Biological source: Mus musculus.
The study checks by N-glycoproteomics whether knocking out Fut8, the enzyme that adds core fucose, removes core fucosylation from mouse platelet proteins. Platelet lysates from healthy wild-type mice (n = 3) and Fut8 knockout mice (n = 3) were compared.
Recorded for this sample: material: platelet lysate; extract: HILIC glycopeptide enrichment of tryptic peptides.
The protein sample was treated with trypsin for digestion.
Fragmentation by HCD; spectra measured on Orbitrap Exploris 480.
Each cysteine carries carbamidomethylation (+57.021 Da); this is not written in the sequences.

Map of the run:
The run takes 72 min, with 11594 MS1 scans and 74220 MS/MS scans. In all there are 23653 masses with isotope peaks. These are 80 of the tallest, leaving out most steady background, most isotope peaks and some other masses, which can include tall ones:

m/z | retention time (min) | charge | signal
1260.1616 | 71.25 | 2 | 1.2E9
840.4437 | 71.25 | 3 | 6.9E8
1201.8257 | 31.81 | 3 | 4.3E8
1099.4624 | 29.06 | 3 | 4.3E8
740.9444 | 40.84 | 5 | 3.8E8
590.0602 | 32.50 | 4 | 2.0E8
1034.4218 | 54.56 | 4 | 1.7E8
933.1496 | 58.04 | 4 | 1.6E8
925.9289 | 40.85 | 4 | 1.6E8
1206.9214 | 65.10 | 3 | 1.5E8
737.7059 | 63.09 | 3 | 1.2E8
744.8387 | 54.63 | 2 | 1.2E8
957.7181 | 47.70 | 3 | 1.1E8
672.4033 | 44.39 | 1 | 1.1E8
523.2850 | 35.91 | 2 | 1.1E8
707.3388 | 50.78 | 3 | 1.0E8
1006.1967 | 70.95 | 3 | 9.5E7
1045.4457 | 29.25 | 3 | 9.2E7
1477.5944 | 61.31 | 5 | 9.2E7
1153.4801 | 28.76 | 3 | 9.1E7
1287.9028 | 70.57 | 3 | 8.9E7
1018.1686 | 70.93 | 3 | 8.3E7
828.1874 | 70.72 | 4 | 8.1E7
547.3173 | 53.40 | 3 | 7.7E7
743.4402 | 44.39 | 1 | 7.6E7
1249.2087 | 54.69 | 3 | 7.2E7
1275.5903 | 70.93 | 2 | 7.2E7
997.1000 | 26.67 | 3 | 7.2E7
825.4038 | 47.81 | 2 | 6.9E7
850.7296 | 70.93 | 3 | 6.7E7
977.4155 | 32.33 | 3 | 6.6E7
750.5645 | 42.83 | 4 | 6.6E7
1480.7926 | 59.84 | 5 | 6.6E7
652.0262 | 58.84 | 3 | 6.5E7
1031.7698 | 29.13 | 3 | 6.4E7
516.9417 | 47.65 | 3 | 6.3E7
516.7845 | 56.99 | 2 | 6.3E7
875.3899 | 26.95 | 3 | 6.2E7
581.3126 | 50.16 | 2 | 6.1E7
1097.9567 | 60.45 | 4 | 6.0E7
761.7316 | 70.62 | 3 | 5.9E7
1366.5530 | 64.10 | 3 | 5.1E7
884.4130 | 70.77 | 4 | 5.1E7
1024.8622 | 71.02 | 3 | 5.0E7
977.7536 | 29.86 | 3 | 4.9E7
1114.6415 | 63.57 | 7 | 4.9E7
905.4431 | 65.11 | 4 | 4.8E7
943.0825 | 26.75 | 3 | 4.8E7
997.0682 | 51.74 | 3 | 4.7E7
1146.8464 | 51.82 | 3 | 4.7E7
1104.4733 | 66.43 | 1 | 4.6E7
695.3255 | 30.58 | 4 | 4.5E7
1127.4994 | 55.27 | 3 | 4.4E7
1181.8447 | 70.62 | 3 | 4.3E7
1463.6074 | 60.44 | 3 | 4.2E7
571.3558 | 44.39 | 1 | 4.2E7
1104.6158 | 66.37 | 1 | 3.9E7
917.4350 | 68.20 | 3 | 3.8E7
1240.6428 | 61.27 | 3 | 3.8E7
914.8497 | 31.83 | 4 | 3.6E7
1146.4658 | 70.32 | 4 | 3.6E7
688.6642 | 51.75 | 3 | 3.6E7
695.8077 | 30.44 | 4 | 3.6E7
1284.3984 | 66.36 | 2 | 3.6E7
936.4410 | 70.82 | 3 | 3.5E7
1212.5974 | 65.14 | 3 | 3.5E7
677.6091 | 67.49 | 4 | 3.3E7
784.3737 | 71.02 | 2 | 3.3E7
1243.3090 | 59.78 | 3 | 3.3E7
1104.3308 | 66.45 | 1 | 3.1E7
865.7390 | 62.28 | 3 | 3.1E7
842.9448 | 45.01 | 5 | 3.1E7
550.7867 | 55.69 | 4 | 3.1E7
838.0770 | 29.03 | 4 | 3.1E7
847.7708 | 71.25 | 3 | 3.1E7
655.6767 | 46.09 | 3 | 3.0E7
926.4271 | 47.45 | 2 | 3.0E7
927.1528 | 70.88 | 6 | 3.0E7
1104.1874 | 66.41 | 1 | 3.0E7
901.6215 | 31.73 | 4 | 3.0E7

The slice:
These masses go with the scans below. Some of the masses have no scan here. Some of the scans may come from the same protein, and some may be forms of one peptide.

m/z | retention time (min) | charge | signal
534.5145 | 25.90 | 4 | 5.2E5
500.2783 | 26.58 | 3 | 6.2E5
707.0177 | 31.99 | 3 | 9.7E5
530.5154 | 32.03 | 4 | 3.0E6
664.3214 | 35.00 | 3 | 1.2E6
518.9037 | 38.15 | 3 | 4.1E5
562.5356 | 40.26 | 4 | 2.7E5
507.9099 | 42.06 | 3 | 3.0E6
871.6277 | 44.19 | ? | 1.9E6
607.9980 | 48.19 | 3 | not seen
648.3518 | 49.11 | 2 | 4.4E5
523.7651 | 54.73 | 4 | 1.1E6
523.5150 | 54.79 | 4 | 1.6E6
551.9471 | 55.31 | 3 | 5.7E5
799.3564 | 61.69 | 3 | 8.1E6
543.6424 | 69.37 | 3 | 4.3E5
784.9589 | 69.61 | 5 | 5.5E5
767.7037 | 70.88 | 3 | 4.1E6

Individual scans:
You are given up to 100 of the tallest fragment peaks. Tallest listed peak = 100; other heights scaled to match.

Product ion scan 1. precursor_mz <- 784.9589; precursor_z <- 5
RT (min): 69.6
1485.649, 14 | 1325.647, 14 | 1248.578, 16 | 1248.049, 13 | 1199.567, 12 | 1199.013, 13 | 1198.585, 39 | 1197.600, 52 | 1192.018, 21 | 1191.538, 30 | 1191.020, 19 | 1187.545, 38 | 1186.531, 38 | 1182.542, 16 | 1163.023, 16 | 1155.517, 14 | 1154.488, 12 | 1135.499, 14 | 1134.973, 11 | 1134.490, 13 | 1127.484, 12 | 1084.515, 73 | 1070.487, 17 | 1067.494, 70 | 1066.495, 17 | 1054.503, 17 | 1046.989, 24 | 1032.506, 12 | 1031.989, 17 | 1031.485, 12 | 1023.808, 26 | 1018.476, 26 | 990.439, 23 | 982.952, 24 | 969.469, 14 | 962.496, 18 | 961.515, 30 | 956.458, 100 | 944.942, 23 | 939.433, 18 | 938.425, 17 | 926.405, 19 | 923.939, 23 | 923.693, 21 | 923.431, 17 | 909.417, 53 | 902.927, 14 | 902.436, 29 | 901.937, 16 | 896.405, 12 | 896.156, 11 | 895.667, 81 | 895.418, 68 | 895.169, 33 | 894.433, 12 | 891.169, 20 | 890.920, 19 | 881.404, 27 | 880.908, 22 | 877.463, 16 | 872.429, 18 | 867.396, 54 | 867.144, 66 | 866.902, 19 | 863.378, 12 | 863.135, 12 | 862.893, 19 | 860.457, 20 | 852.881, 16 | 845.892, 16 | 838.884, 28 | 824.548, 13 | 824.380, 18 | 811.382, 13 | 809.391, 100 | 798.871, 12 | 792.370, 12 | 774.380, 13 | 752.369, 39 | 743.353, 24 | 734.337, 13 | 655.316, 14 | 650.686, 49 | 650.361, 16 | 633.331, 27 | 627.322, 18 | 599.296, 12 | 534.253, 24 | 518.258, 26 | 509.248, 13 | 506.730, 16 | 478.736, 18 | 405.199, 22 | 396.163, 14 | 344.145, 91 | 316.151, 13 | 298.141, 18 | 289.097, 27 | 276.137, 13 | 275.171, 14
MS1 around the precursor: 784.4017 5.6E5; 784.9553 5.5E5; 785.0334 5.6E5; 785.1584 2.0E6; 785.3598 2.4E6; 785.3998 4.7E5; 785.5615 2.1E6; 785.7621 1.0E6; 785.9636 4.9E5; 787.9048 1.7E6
Peaks accounted for: y2 at 275.17 | int FAG at 276.14 | a3 at 316.15 | b3 at 344.15 | int NGSH at 396.16 | y7(2+) at 405.20 | y8(2+) at 478.74 | b14(3+) at 509.25 | y4 at 518.26 | y9-17(2+) at 534.25 | y5 at 655.32 | y12-18(2+) at 734.34 | y12(2+) at 743.35 | y6 at 752.37 | y7-17 at 792.37 | y7 at 809.39 | y14(2+) at 880.91 | y14(2+) M+1 at 881.40 | y15(2+) at 909.42 | y8-17 at 939.43 | y16(2+) at 944.94 | y8 at 956.46 | y17(2+) at 1018.48 | y26(3+) at 1023.81 | b10-17 at 1031.49 | y9-17 at 1067.49 | y9 at 1084.52 | y30(3+) at 1155.52 | y19(2+) at 1163.02 | y10 at 1197.60
Suggested sequence: DDILNGSHPVSFDKACEFAGFQCQIQFGPHNEQK (confidence 99%)
From: Talin-1 (Tln1, P26039)

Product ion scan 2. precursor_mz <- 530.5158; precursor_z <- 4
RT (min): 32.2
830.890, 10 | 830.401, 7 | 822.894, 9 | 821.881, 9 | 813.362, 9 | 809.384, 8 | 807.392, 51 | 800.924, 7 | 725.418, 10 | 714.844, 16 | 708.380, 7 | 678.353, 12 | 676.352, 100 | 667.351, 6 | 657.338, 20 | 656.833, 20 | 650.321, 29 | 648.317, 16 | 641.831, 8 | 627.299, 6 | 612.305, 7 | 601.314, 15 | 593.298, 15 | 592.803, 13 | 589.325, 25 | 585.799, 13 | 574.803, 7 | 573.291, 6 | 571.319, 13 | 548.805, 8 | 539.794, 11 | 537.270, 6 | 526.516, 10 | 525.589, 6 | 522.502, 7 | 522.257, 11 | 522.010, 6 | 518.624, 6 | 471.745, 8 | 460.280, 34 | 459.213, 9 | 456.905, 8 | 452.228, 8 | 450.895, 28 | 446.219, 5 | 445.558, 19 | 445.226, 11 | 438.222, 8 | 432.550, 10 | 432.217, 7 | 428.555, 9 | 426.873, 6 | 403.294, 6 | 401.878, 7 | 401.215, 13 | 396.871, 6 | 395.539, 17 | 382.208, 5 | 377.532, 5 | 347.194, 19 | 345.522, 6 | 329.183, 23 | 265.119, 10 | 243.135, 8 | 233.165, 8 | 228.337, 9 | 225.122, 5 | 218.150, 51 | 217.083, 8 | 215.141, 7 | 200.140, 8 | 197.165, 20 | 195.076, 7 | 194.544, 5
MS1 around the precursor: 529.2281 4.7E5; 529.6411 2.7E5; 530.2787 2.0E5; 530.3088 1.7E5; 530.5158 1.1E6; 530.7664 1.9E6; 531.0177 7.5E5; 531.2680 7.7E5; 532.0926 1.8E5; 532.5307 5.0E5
Peaks accounted for: y2-18 at 200.14 | int EI-28 at 215.14 | int SE at 217.08 | y2 at 218.15 | int EI-18 at 225.12 | int EI at 243.14 | y3-18 at 329.18 | y3 at 347.19 | b10(3+) at 395.54 | b11(3+) at 438.22 | y4 at 460.28 | b5-17 at 571.32 | y5 at 589.33 | b10(2+) at 592.80 | b11-17(2+) at 648.32 | b11(2+) at 656.83 | b11(2+) M+1 at 657.34 | y6 at 676.35 | b6-17 at 708.38 | b6 at 725.42 | y7 at 807.39 | b14-17(2+) at 821.88 | b14(2+) at 830.40
Suggested sequence: KIFQAHKNCGQMSEIEAK (confidence 90%)
From: Talin-1 (Tln1, P26039)

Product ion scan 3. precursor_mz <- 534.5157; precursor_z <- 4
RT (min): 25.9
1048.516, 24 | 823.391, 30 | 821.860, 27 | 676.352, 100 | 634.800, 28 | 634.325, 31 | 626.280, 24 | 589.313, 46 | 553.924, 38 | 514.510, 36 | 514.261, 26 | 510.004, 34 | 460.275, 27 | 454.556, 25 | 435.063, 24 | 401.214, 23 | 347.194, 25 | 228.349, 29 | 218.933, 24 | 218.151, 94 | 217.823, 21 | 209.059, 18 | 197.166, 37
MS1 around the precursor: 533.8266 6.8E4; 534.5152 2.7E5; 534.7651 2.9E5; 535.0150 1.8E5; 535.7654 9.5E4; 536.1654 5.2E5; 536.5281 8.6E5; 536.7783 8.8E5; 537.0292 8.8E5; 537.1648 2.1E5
Relative to scan 2, this peptide measures about 16.00 Da heavier. The peaks in common include that scan's y2, y3, y4, y5 and y6. Shifted by that mass: that scan's y7 to 823.39.
Peaks accounted for: y2 at 218.15 | y3 at 347.19 | y4 at 460.28 | y5 at 589.31 | y6 at 676.35 | y7 at 823.39
Suggested sequence: KIFQAHKNCGQM[Oxidation]SEIEAK (confidence 90%)
From: Talin-1 (Tln1, P26039)

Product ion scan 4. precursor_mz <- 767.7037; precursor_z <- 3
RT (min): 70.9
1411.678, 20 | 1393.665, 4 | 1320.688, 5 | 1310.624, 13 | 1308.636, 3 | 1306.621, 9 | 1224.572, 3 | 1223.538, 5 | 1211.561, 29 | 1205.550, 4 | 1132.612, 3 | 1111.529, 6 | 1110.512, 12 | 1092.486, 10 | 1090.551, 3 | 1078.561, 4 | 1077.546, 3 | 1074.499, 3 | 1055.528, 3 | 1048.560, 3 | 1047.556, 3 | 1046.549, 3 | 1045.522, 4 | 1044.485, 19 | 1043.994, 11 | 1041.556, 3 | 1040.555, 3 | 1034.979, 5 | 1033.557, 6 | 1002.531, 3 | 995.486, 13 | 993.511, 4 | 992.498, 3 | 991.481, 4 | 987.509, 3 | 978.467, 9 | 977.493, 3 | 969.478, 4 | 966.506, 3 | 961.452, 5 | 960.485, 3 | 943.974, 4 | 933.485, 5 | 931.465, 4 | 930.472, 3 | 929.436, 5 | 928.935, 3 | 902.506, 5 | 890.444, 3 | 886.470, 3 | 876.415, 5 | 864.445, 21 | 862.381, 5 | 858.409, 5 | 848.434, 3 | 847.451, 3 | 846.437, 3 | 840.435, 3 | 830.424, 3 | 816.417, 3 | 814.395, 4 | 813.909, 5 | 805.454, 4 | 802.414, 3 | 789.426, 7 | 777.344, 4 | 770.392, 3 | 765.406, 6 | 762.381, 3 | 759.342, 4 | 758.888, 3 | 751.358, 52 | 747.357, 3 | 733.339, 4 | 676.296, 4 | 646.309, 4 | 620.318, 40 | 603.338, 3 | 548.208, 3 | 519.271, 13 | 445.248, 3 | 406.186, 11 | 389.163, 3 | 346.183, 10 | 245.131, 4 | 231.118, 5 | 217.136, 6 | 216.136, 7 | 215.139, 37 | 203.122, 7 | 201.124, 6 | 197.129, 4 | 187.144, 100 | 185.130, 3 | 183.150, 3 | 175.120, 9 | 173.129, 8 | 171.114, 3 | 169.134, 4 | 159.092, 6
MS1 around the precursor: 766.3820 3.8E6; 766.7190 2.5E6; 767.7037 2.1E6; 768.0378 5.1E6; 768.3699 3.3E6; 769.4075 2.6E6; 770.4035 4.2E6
Peaks accounted for: int TV-28 at 173.13 | y1 at 175.12 | a2 at 187.14 | b2-18 at 197.13 | int TV at 201.12 | int MV-28 at 203.12 | b2 at 215.14 | int SK at 216.14 | int IM-28 at 217.14 | int MV at 231.12 | int IM at 245.13 | b3 at 346.18 | y3-17 at 389.16 | y3 at 406.19 | b4 at 445.25 | y4 at 519.27 | y5 at 620.32 | y6-18 at 733.34 | y6 at 751.36 | y13(2+) at 770.39 | y14(2+) at 813.91 | y7-18 at 846.44 | y7 at 864.45 | b8 at 890.44 | y16(2+) at 928.94 | y16(2+) M+1 at 929.44 | y17(2+) at 978.47 | b9 at 991.48 | y8 at 995.49 | y18-18(2+) at 1034.98 | y18(2+) at 1043.99 | b10 at 1090.55 | y9 at 1110.51 | y10 at 1211.56 | b12 at 1306.62 | y11 at 1310.62 | y12-18 at 1393.67 | y12 at 1411.68
Suggested sequence: TIMVDDSKTVTDMLMTICAR (confidence 99%)
From: Talin-1 (Tln1, P26039)

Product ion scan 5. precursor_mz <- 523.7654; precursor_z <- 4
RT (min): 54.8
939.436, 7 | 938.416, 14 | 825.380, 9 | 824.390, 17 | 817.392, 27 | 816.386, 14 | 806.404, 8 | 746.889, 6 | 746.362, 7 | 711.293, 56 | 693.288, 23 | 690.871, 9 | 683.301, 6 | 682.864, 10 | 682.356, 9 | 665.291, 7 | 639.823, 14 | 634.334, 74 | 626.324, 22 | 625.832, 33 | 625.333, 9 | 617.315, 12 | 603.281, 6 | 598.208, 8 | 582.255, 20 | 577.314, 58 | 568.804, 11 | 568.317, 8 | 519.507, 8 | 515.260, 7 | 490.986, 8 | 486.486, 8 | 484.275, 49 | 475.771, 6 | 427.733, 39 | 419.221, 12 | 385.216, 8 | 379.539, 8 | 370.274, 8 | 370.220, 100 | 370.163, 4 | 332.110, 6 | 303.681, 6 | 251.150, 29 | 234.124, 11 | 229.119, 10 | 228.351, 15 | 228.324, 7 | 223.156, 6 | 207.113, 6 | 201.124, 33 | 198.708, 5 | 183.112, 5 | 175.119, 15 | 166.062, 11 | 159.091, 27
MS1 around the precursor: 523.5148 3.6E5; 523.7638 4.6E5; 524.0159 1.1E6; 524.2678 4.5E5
Peaks accounted for: immonium W at 159.09 | y1 at 175.12 | int LD-28 at 201.12 | a2 at 223.16 | int LD at 229.12 | b2 at 251.15 | int TDD at 332.11 | y6(2+) at 370.22 | y9(3+) at 385.22 | y7-17(2+) at 419.22 | y7(2+) at 427.73 | y8(2+) at 484.28 | y9-18(2+) at 568.32 | y9-17(2+) at 568.80 | y9(2+) at 577.31 | b5 at 582.26 | y10-18(2+) at 625.33 | y10-18(2+) M+1 at 625.83 | y10(2+) at 634.33 | y11-17(2+) at 682.36 | a6 at 683.30 | y11(2+) at 690.87 | b6-18 at 693.29 | b6 at 711.29 | y12-17(2+) at 746.89 | b8 at 938.42
Suggested sequence: LHTDDELNWLDHGRTLR with an M+1 precursor (confidence 99%)
From: Talin-1 (Tln1, P26039)

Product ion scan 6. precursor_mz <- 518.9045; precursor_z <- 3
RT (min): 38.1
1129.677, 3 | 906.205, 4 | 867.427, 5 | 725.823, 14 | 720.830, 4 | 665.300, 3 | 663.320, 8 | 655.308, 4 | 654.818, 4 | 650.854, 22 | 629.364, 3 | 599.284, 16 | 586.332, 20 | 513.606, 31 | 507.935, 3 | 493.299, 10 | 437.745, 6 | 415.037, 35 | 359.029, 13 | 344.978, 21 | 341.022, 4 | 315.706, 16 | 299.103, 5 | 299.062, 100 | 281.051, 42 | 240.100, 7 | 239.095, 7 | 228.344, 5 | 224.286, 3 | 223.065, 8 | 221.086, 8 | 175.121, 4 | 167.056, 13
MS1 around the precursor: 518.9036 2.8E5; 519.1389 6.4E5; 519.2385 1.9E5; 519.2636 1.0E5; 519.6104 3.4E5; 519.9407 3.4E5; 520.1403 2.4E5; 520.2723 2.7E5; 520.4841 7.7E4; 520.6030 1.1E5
Peaks accounted for: y1 at 175.12 | y5(2+) at 315.71 | y7(2+) at 437.75 | y9(2+) at 599.28 | y10(2+) at 663.32 | y11(2+) at 720.83
Suggested sequence: NDQCYEDIRVSR (confidence 90%)
From: Coronin-1B (Coro1b, Q9WUM3)

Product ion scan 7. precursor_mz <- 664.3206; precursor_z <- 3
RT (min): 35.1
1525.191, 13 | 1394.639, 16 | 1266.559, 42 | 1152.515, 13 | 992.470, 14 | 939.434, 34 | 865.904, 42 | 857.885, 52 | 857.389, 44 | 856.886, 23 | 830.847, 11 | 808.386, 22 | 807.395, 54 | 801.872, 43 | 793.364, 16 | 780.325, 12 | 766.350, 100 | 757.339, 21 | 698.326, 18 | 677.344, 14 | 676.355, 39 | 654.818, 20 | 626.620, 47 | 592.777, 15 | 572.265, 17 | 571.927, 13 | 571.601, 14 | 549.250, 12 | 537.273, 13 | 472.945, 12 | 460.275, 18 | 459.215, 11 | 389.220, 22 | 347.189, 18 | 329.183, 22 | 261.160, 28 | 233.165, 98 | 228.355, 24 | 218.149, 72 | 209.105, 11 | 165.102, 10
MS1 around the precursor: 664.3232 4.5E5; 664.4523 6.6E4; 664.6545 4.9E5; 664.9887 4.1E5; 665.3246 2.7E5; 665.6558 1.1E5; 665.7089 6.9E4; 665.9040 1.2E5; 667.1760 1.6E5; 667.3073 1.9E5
Relative to scan 2, this peptide measures about 128.09 Da lighter. Recurring here: scan 2's y2, y3, y4, y6 and y7. Moved by the same mass, divided by the ion's charge: scan 2's b11(2+) to 592.78 (b10(2+) here), b14(2+) to 766.35 (b13(2+) here).
Peaks accounted for: int AH at 209.11 | y2 at 218.15 | a2 at 233.17 | b2 at 261.16 | y3-18 at 329.18 | y3 at 347.19 | b3 at 389.22 | y8-18(2+) at 459.22 | y4 at 460.28 | b10(2+) at 592.78 | y6 at 676.36 | b13-18(2+) at 757.34 | b13(2+) at 766.35 | y14-17(2+) at 793.36 | y14(2+) at 801.87 | y7 at 807.40 | y15-18(2+) at 856.89 | y15-17(2+) at 857.39 | y15-17(2+) M+1 at 857.89 | y15(2+) at 865.90 | y16(2+) at 939.43 | y9 at 992.47 | y10 at 1152.52 | y11 at 1266.56 | y12 at 1394.64
Suggested sequence: IFQAHKNCGQMSEIEAK (confidence 99%)
From: Talin-1 (Tln1, P26039)

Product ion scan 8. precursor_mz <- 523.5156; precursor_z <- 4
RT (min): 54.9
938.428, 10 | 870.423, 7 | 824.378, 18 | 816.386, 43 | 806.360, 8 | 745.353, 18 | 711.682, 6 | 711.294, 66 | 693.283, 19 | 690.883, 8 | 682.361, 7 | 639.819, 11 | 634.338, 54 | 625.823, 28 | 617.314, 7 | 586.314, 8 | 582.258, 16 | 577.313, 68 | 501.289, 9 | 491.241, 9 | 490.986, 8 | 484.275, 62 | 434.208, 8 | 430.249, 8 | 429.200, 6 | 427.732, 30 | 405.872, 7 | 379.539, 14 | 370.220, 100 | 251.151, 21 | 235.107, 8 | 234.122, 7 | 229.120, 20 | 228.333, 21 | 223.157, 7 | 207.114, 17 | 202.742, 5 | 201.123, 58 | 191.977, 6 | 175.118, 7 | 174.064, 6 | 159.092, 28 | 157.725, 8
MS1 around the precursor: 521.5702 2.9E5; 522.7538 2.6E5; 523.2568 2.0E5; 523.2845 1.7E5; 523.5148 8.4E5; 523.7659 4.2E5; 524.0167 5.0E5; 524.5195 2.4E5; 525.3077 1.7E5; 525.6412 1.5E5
Peaks accounted for: immonium W at 159.09 | y1 at 175.12 | int LD-28 at 201.12 | a2 at 223.16 | int LD at 229.12 | b2 at 251.15 | y6(2+) at 370.22 | y7(2+) at 427.73 | y8(2+) at 484.28 | y9(2+) at 577.31 | b5 at 582.26 | y10-17(2+) at 625.82 | y10(2+) at 634.34 | y11-17(2+) at 682.36 | y11(2+) at 690.88 | b6-18 at 693.28 | b6 at 711.29 | b12(2+) at 745.35 | b7-18 at 806.36 | b7 at 824.38 | y14(2+) at 870.42 | b8 at 938.43
Suggested sequence: LHTDDELNWLDHGRTLR (confidence 99%)
From: Talin-1 (Tln1, P26039)

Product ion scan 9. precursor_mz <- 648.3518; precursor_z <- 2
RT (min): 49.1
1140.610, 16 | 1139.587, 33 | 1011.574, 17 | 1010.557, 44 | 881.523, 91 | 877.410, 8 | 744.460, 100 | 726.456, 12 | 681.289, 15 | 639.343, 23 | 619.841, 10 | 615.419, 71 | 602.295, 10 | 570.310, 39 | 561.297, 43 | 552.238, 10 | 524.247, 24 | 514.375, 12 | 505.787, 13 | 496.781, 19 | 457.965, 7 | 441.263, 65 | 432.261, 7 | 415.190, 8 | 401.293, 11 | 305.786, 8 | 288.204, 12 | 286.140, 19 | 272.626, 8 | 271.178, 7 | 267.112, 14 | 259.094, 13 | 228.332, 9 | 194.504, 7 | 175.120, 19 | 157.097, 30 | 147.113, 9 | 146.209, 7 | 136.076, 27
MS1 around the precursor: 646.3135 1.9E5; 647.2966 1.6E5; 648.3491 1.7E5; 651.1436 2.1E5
Peaks accounted for: b2 at 157.10 | y1 at 175.12 | int EE at 259.09 | int EH at 267.11 | y2-17 at 271.18 | b3 at 286.14 | y2 at 288.20 | y3 at 401.29 | b4 at 415.19 | y7-18(2+) at 432.26 | y7(2+) at 441.26 | y8-18(2+) at 496.78 | y8(2+) at 505.79 | y4 at 514.38 | a5 at 524.25 | b5 at 552.24 | b10(2+) at 561.30 | y9(2+) at 570.31 | y5 at 615.42 | y10(2+) at 619.84 | parent-18(2+) at 639.34 | b6 at 681.29 | y6-18 at 726.46 | y6 at 744.46 | b8-18 at 877.41 | y7 at 881.52 | y8 at 1010.56 | y9 at 1139.59
Suggested sequence: GVEEHETLLLR (confidence 99%)
From: Talin-1 (Tln1, P26039)

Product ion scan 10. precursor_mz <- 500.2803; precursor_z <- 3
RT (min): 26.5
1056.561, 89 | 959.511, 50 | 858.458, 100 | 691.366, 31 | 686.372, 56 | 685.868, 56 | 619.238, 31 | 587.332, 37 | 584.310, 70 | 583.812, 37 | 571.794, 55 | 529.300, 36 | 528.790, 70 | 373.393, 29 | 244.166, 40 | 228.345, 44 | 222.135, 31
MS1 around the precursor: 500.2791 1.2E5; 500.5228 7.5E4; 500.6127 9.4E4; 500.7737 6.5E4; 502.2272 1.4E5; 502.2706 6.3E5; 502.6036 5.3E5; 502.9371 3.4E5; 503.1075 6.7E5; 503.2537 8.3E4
Peaks accounted for: b4(2+) at 222.14 | y2 at 244.17 | y9(2+) at 528.79 | b10(2+) at 571.79 | y10-18(2+) at 583.81 | y10-17(2+) at 584.31 | y12(2+) at 685.87 | y12(2+) M+1 at 686.37 | y7 at 858.46 | y8 at 959.51 | y9 at 1056.56
Suggested sequence: KSVQPTSEERIPK (confidence 99%)
From: Septin-9 (Septin9, Q80UG5)

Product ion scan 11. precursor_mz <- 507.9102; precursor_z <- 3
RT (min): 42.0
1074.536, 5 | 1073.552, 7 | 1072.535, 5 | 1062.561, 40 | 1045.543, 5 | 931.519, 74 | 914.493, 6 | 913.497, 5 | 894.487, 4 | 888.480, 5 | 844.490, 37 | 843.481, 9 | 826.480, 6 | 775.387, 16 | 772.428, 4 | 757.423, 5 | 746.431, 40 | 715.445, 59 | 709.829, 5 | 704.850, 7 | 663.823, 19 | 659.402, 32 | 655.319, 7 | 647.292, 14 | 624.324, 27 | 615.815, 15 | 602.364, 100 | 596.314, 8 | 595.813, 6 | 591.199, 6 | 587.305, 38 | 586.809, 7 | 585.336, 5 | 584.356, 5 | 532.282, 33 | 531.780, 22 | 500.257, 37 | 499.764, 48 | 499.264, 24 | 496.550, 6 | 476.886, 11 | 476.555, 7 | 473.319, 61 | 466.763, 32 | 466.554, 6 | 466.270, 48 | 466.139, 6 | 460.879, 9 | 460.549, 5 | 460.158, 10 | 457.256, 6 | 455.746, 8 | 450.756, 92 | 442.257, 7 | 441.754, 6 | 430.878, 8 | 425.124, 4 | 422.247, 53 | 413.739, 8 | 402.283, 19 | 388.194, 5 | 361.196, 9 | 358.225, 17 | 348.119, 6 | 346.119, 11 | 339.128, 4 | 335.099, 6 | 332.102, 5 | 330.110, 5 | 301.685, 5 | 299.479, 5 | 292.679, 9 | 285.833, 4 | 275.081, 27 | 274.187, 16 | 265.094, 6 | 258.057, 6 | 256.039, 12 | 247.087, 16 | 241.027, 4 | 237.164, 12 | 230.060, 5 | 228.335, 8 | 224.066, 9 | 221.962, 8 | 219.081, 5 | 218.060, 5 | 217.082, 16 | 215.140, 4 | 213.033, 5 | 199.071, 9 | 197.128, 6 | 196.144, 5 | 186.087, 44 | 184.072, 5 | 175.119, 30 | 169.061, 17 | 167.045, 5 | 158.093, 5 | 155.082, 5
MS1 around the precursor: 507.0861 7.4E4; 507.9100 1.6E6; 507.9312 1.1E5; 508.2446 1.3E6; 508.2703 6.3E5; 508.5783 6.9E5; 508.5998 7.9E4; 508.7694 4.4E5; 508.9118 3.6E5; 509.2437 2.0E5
Peaks accounted for: y1-17 at 158.09 | y1 at 175.12 | int GQ at 186.09 | int SE-18 at 199.07 | int SE at 217.08 | int CG at 218.06 | int MS at 219.08 | y4(2+) at 237.16 | a2 at 247.09 | b2-17 at 258.06 | y2 at 274.19 | b2 at 275.08 | y5-18(2+) at 292.68 | y5(2+) at 301.69 | int MSE-18 at 330.11 | b3 at 332.10 | int CGQ at 346.12 | int MSE at 348.12 | y6(2+) at 358.23 | y3 at 402.28 | y7-18(2+) at 413.74 | y8-18(2+) at 457.26 | b4 at 460.16 | y8(2+) at 466.27 | y4 at 473.32 | y9(2+) at 531.78 | y5-18 at 584.36 | y5-17 at 585.34 | y10-18(2+) at 586.81 | y10-17(2+) at 587.31 | b5 at 591.20 | y10(2+) at 595.81 | y10(2+) M+1 at 596.31 | y5 at 602.36 | y11-17(2+) at 615.82 | y11(2+) at 624.32 | y6 at 715.45 | y7-18 at 826.48 | y7 at 844.49 | y8-17 at 914.49 | y8 at 931.52 | y9-17 at 1045.54 | y9 at 1062.56
Suggested sequence: NCGQMSEIEAKVR (confidence 99%)
From: Talin-1 (Tln1, P26039)

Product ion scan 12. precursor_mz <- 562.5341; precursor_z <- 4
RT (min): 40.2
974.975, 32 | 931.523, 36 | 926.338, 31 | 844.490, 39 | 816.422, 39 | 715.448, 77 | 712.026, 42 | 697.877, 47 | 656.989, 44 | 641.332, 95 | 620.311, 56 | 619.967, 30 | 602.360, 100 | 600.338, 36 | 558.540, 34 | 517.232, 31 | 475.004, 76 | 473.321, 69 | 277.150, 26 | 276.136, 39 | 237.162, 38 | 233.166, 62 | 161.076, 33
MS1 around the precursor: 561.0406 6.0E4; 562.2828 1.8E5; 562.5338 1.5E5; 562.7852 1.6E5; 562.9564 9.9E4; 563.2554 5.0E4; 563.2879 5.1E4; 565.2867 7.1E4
Peaks accounted for: a2 at 233.17 | y4(2+) at 237.16 | int FQ at 276.14 | y4 at 473.32 | y5 at 602.36 | y6 at 715.45 | y7 at 844.49 | y8 at 931.52
Suggested sequence: IFQAHKNCGQMSEIEAKVR with an M+1 precursor (confidence 85%) / anything else (confidence 15%)
From: Talin-1 (Tln1, P26039)

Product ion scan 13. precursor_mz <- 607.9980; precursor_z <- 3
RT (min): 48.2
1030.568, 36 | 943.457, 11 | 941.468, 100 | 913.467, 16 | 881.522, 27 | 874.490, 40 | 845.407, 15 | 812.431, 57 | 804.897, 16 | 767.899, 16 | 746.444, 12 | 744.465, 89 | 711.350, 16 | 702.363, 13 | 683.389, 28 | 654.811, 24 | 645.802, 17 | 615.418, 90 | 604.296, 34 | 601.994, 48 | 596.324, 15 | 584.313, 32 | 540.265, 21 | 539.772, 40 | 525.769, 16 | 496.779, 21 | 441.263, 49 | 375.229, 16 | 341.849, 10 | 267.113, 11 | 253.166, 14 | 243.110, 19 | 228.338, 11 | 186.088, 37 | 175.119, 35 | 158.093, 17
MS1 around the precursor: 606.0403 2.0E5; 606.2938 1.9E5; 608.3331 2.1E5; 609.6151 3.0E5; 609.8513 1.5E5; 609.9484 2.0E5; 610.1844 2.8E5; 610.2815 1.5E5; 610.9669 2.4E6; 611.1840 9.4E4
Against scan 9, the neutral mass is about 526.28 Da heavier. Shared peaks include scan 9's y1, y5, y6, y7 and y7(2+). Shifted by that mass: scan 9's b2 to 683.39 (b6 here), b3 to 812.43 (b7 here), b4 to 941.47 (b8 here).
Peaks accounted for: y1-17 at 158.09 | y1 at 175.12 | int QG at 186.09 | b2-17 at 253.17 | y7(2+) at 441.26 | y8-18(2+) at 496.78 | b9(2+) at 539.77 | b5 at 584.31 | parent-18(3+) at 601.99 | b10(2+) at 604.30 | y5 at 615.42 | b11-18(2+) at 645.80 | b11(2+) at 654.81 | b6 at 683.39 | b12-18(2+) at 702.36 | b12(2+) at 711.35 | y6 at 744.47 | b13(2+) at 767.90 | b7 at 812.43 | y7 at 881.52 | b8 at 941.47
Suggested sequence: LREQGVEEHETLLLR (confidence 99%)
From: Talin-1 (Tln1, P26039)

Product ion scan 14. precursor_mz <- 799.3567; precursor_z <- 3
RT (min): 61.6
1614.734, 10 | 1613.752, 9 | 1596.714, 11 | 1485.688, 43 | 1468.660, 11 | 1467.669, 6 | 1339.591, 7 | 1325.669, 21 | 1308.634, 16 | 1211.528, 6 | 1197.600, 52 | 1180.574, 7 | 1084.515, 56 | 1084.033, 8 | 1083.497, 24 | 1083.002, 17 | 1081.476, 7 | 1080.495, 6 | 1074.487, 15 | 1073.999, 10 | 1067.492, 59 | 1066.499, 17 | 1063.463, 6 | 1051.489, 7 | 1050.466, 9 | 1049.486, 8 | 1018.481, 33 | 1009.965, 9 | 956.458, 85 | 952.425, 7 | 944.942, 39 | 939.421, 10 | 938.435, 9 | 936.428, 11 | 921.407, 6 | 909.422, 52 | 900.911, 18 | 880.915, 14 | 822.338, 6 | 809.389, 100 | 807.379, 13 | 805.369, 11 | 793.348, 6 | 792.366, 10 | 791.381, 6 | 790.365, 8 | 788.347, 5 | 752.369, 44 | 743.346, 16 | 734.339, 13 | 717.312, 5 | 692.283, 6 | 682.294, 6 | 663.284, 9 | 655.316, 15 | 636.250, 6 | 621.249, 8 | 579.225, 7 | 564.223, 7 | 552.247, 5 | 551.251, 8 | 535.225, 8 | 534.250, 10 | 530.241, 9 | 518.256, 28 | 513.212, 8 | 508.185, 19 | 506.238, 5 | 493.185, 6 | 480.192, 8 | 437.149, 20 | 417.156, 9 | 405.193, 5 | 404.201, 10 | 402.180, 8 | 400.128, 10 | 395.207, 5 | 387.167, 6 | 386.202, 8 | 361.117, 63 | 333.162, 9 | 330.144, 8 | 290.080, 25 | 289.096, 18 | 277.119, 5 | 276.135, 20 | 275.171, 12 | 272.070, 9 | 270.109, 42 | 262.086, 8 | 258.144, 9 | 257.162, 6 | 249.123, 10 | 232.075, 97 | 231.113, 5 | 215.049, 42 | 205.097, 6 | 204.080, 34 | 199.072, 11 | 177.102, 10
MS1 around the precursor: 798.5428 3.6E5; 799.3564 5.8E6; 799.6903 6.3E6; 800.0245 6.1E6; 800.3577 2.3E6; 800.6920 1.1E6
Relative to scan 1, the neutral mass is about 1524.71 Da lighter. The peaks in common include scan 1's y8, y9, y10, y12(2+), y14(2+), y15(2+), y16(2+) and y17(2+).
Peaks accounted for: int GF-28 at 177.10 | a2 at 204.08 | int GF at 205.10 | b2 at 232.08 | int EF-28 at 249.12 | y2-18 at 257.16 | y2-17 at 258.14 | int CE-28 at 262.09 | int CE-18 at 272.07 | y2 at 275.17 | int FQ at 276.14 | int EF at 277.12 | int QC at 289.10 | int CE at 290.08 | b3 at 361.12 | y3-18 at 386.20 | int CQI at 402.18 | int QCQ at 417.16 | int CEF at 437.15 | a4 at 480.19 | int GFQC at 493.19 | b4 at 508.19 | y4 at 518.26 | int QCQI at 530.24 | y9-17(2+) at 534.25 | int FQCQ at 564.22 | b5 at 579.23 | b6 at 636.25 | y5 at 655.32 | y12-18(2+) at 734.34 | y12(2+) at 743.35 | y6 at 752.37 | y7-18 at 791.38 | y7-17 at 792.37 | parent-18(3+) at 793.35 | y13(2+) at 807.38 | y7 at 809.39 | y14(2+) at 880.92 | y15-17(2+) at 900.91 | y15(2+) at 909.42 | y16-17(2+) at 936.43 | y16(2+) at 944.94 | y8 at 956.46 | y17-17(2+) at 1009.97 | y17(2+) at 1018.48 | y9-18 at 1066.50 | y9-17 at 1067.49 | y18-18(2+) at 1074.00 | y18-17(2+) at 1074.49 | y18(2+) at 1083.00 | y18(2+) M+1 at 1083.50 | y9 at 1084.52 | y10-17 at 1180.57 | y10 at 1197.60 | y11-17 at 1308.63 | y11 at 1325.67 | y12-18 at 1467.67 | y12-17 at 1468.66 | y12 at 1485.69 | y13-17 at 1596.71 | y13 at 1613.75
Suggested sequence: ACEFAGFQCQIQFGPHNEQK (confidence 99%)
From: Talin-1 (Tln1, P26039)

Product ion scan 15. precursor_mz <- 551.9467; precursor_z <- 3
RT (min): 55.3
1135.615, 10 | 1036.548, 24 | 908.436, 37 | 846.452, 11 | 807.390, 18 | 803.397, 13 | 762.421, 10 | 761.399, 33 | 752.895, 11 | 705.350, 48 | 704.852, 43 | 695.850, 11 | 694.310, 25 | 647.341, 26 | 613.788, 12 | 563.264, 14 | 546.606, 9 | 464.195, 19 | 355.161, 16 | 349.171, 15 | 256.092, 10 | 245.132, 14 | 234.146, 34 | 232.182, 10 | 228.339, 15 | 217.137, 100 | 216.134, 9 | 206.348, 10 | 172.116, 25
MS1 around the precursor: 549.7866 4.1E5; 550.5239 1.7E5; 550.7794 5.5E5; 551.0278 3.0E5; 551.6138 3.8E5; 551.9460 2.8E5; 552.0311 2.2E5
Peaks accounted for: y2-18 at 216.13 | a2 at 217.14 | y2 at 234.15 | b2 at 245.13 | y3 at 349.17 | y4 at 464.20 | y5 at 563.26 | y12(2+) at 647.34 | y6 at 694.31 | y13-18(2+) at 695.85 | y13(2+) at 704.85 | y13(2+) M+1 at 705.35 | y14-17(2+) at 752.90 | y14(2+) at 761.40 | y7 at 807.39 | b8 at 846.45 | y8 at 908.44 | y9 at 1036.55 | y10 at 1135.62
Suggested sequence: MLDGTVKTIMVDDSK with an M+1 precursor (confidence 99%)
From: Talin-1 (Tln1, P26039)

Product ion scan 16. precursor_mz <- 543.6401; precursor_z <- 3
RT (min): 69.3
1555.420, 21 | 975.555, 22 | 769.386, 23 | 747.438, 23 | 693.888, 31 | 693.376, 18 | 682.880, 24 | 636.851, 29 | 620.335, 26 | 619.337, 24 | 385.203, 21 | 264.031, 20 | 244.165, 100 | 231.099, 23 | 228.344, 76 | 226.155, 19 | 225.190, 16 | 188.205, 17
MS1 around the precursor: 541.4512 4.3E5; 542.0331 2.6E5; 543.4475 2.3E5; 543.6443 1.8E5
Peaks accounted for: y2-18 at 226.16 | y2 at 244.17 | b7(2+) at 385.20 | y5 at 619.34 | b11(2+) at 636.85 | b12(2+) at 693.38 | y6 at 747.44 | b7 at 769.39 | y8 at 975.56
Suggested sequence: HKAGFLDLKDFLPK (confidence 90%)
From: Talin-1 (Tln1, P26039)

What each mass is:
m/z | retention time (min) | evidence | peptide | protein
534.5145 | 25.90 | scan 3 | KIFQAHKNCGQM[Oxidation]SEIEAK | Tln1
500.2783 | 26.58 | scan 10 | KSVQPTSEERIPK | Septin9
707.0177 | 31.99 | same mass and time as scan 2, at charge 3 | KIFQAHKNCGQMSEIEAK | Tln1
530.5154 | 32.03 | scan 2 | KIFQAHKNCGQMSEIEAK | Tln1
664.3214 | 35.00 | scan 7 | IFQAHKNCGQMSEIEAK | Tln1
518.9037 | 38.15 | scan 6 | NDQCYEDIRVSR | Coro1b
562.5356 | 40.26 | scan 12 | IFQAHKNCGQMSEIEAKVR with an M+1 precursor | Tln1
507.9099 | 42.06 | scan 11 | NCGQMSEIEAKVR | Tln1
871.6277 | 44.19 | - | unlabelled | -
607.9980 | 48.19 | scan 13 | LREQGVEEHETLLLR | Tln1
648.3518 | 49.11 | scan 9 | GVEEHETLLLR | Tln1
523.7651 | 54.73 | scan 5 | LHTDDELNWLDHGRTLR with an M+1 precursor | Tln1
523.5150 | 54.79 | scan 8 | LHTDDELNWLDHGRTLR | Tln1
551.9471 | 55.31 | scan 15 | MLDGTVKTIMVDDSK with an M+1 precursor | Tln1
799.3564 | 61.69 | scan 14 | ACEFAGFQCQIQFGPHNEQK | Tln1
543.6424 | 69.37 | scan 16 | HKAGFLDLKDFLPK | Tln1
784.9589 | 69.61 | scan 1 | DDILNGSHPVSFDKACEFAGFQCQIQFGPHNEQK | Tln1
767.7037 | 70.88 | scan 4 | TIMVDDSKTVTDMLMTICAR | Tln1

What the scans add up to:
- Scans 1, 2, 3, 4, 5, 7, 8, 9, 11, 12, 13, 14, 15 and 16: 12 peptides of Talin-1 (Tln1, P26039). These scans cover residues 92-118, 165-194, 221-268 and 278-297 of its 2541 residues.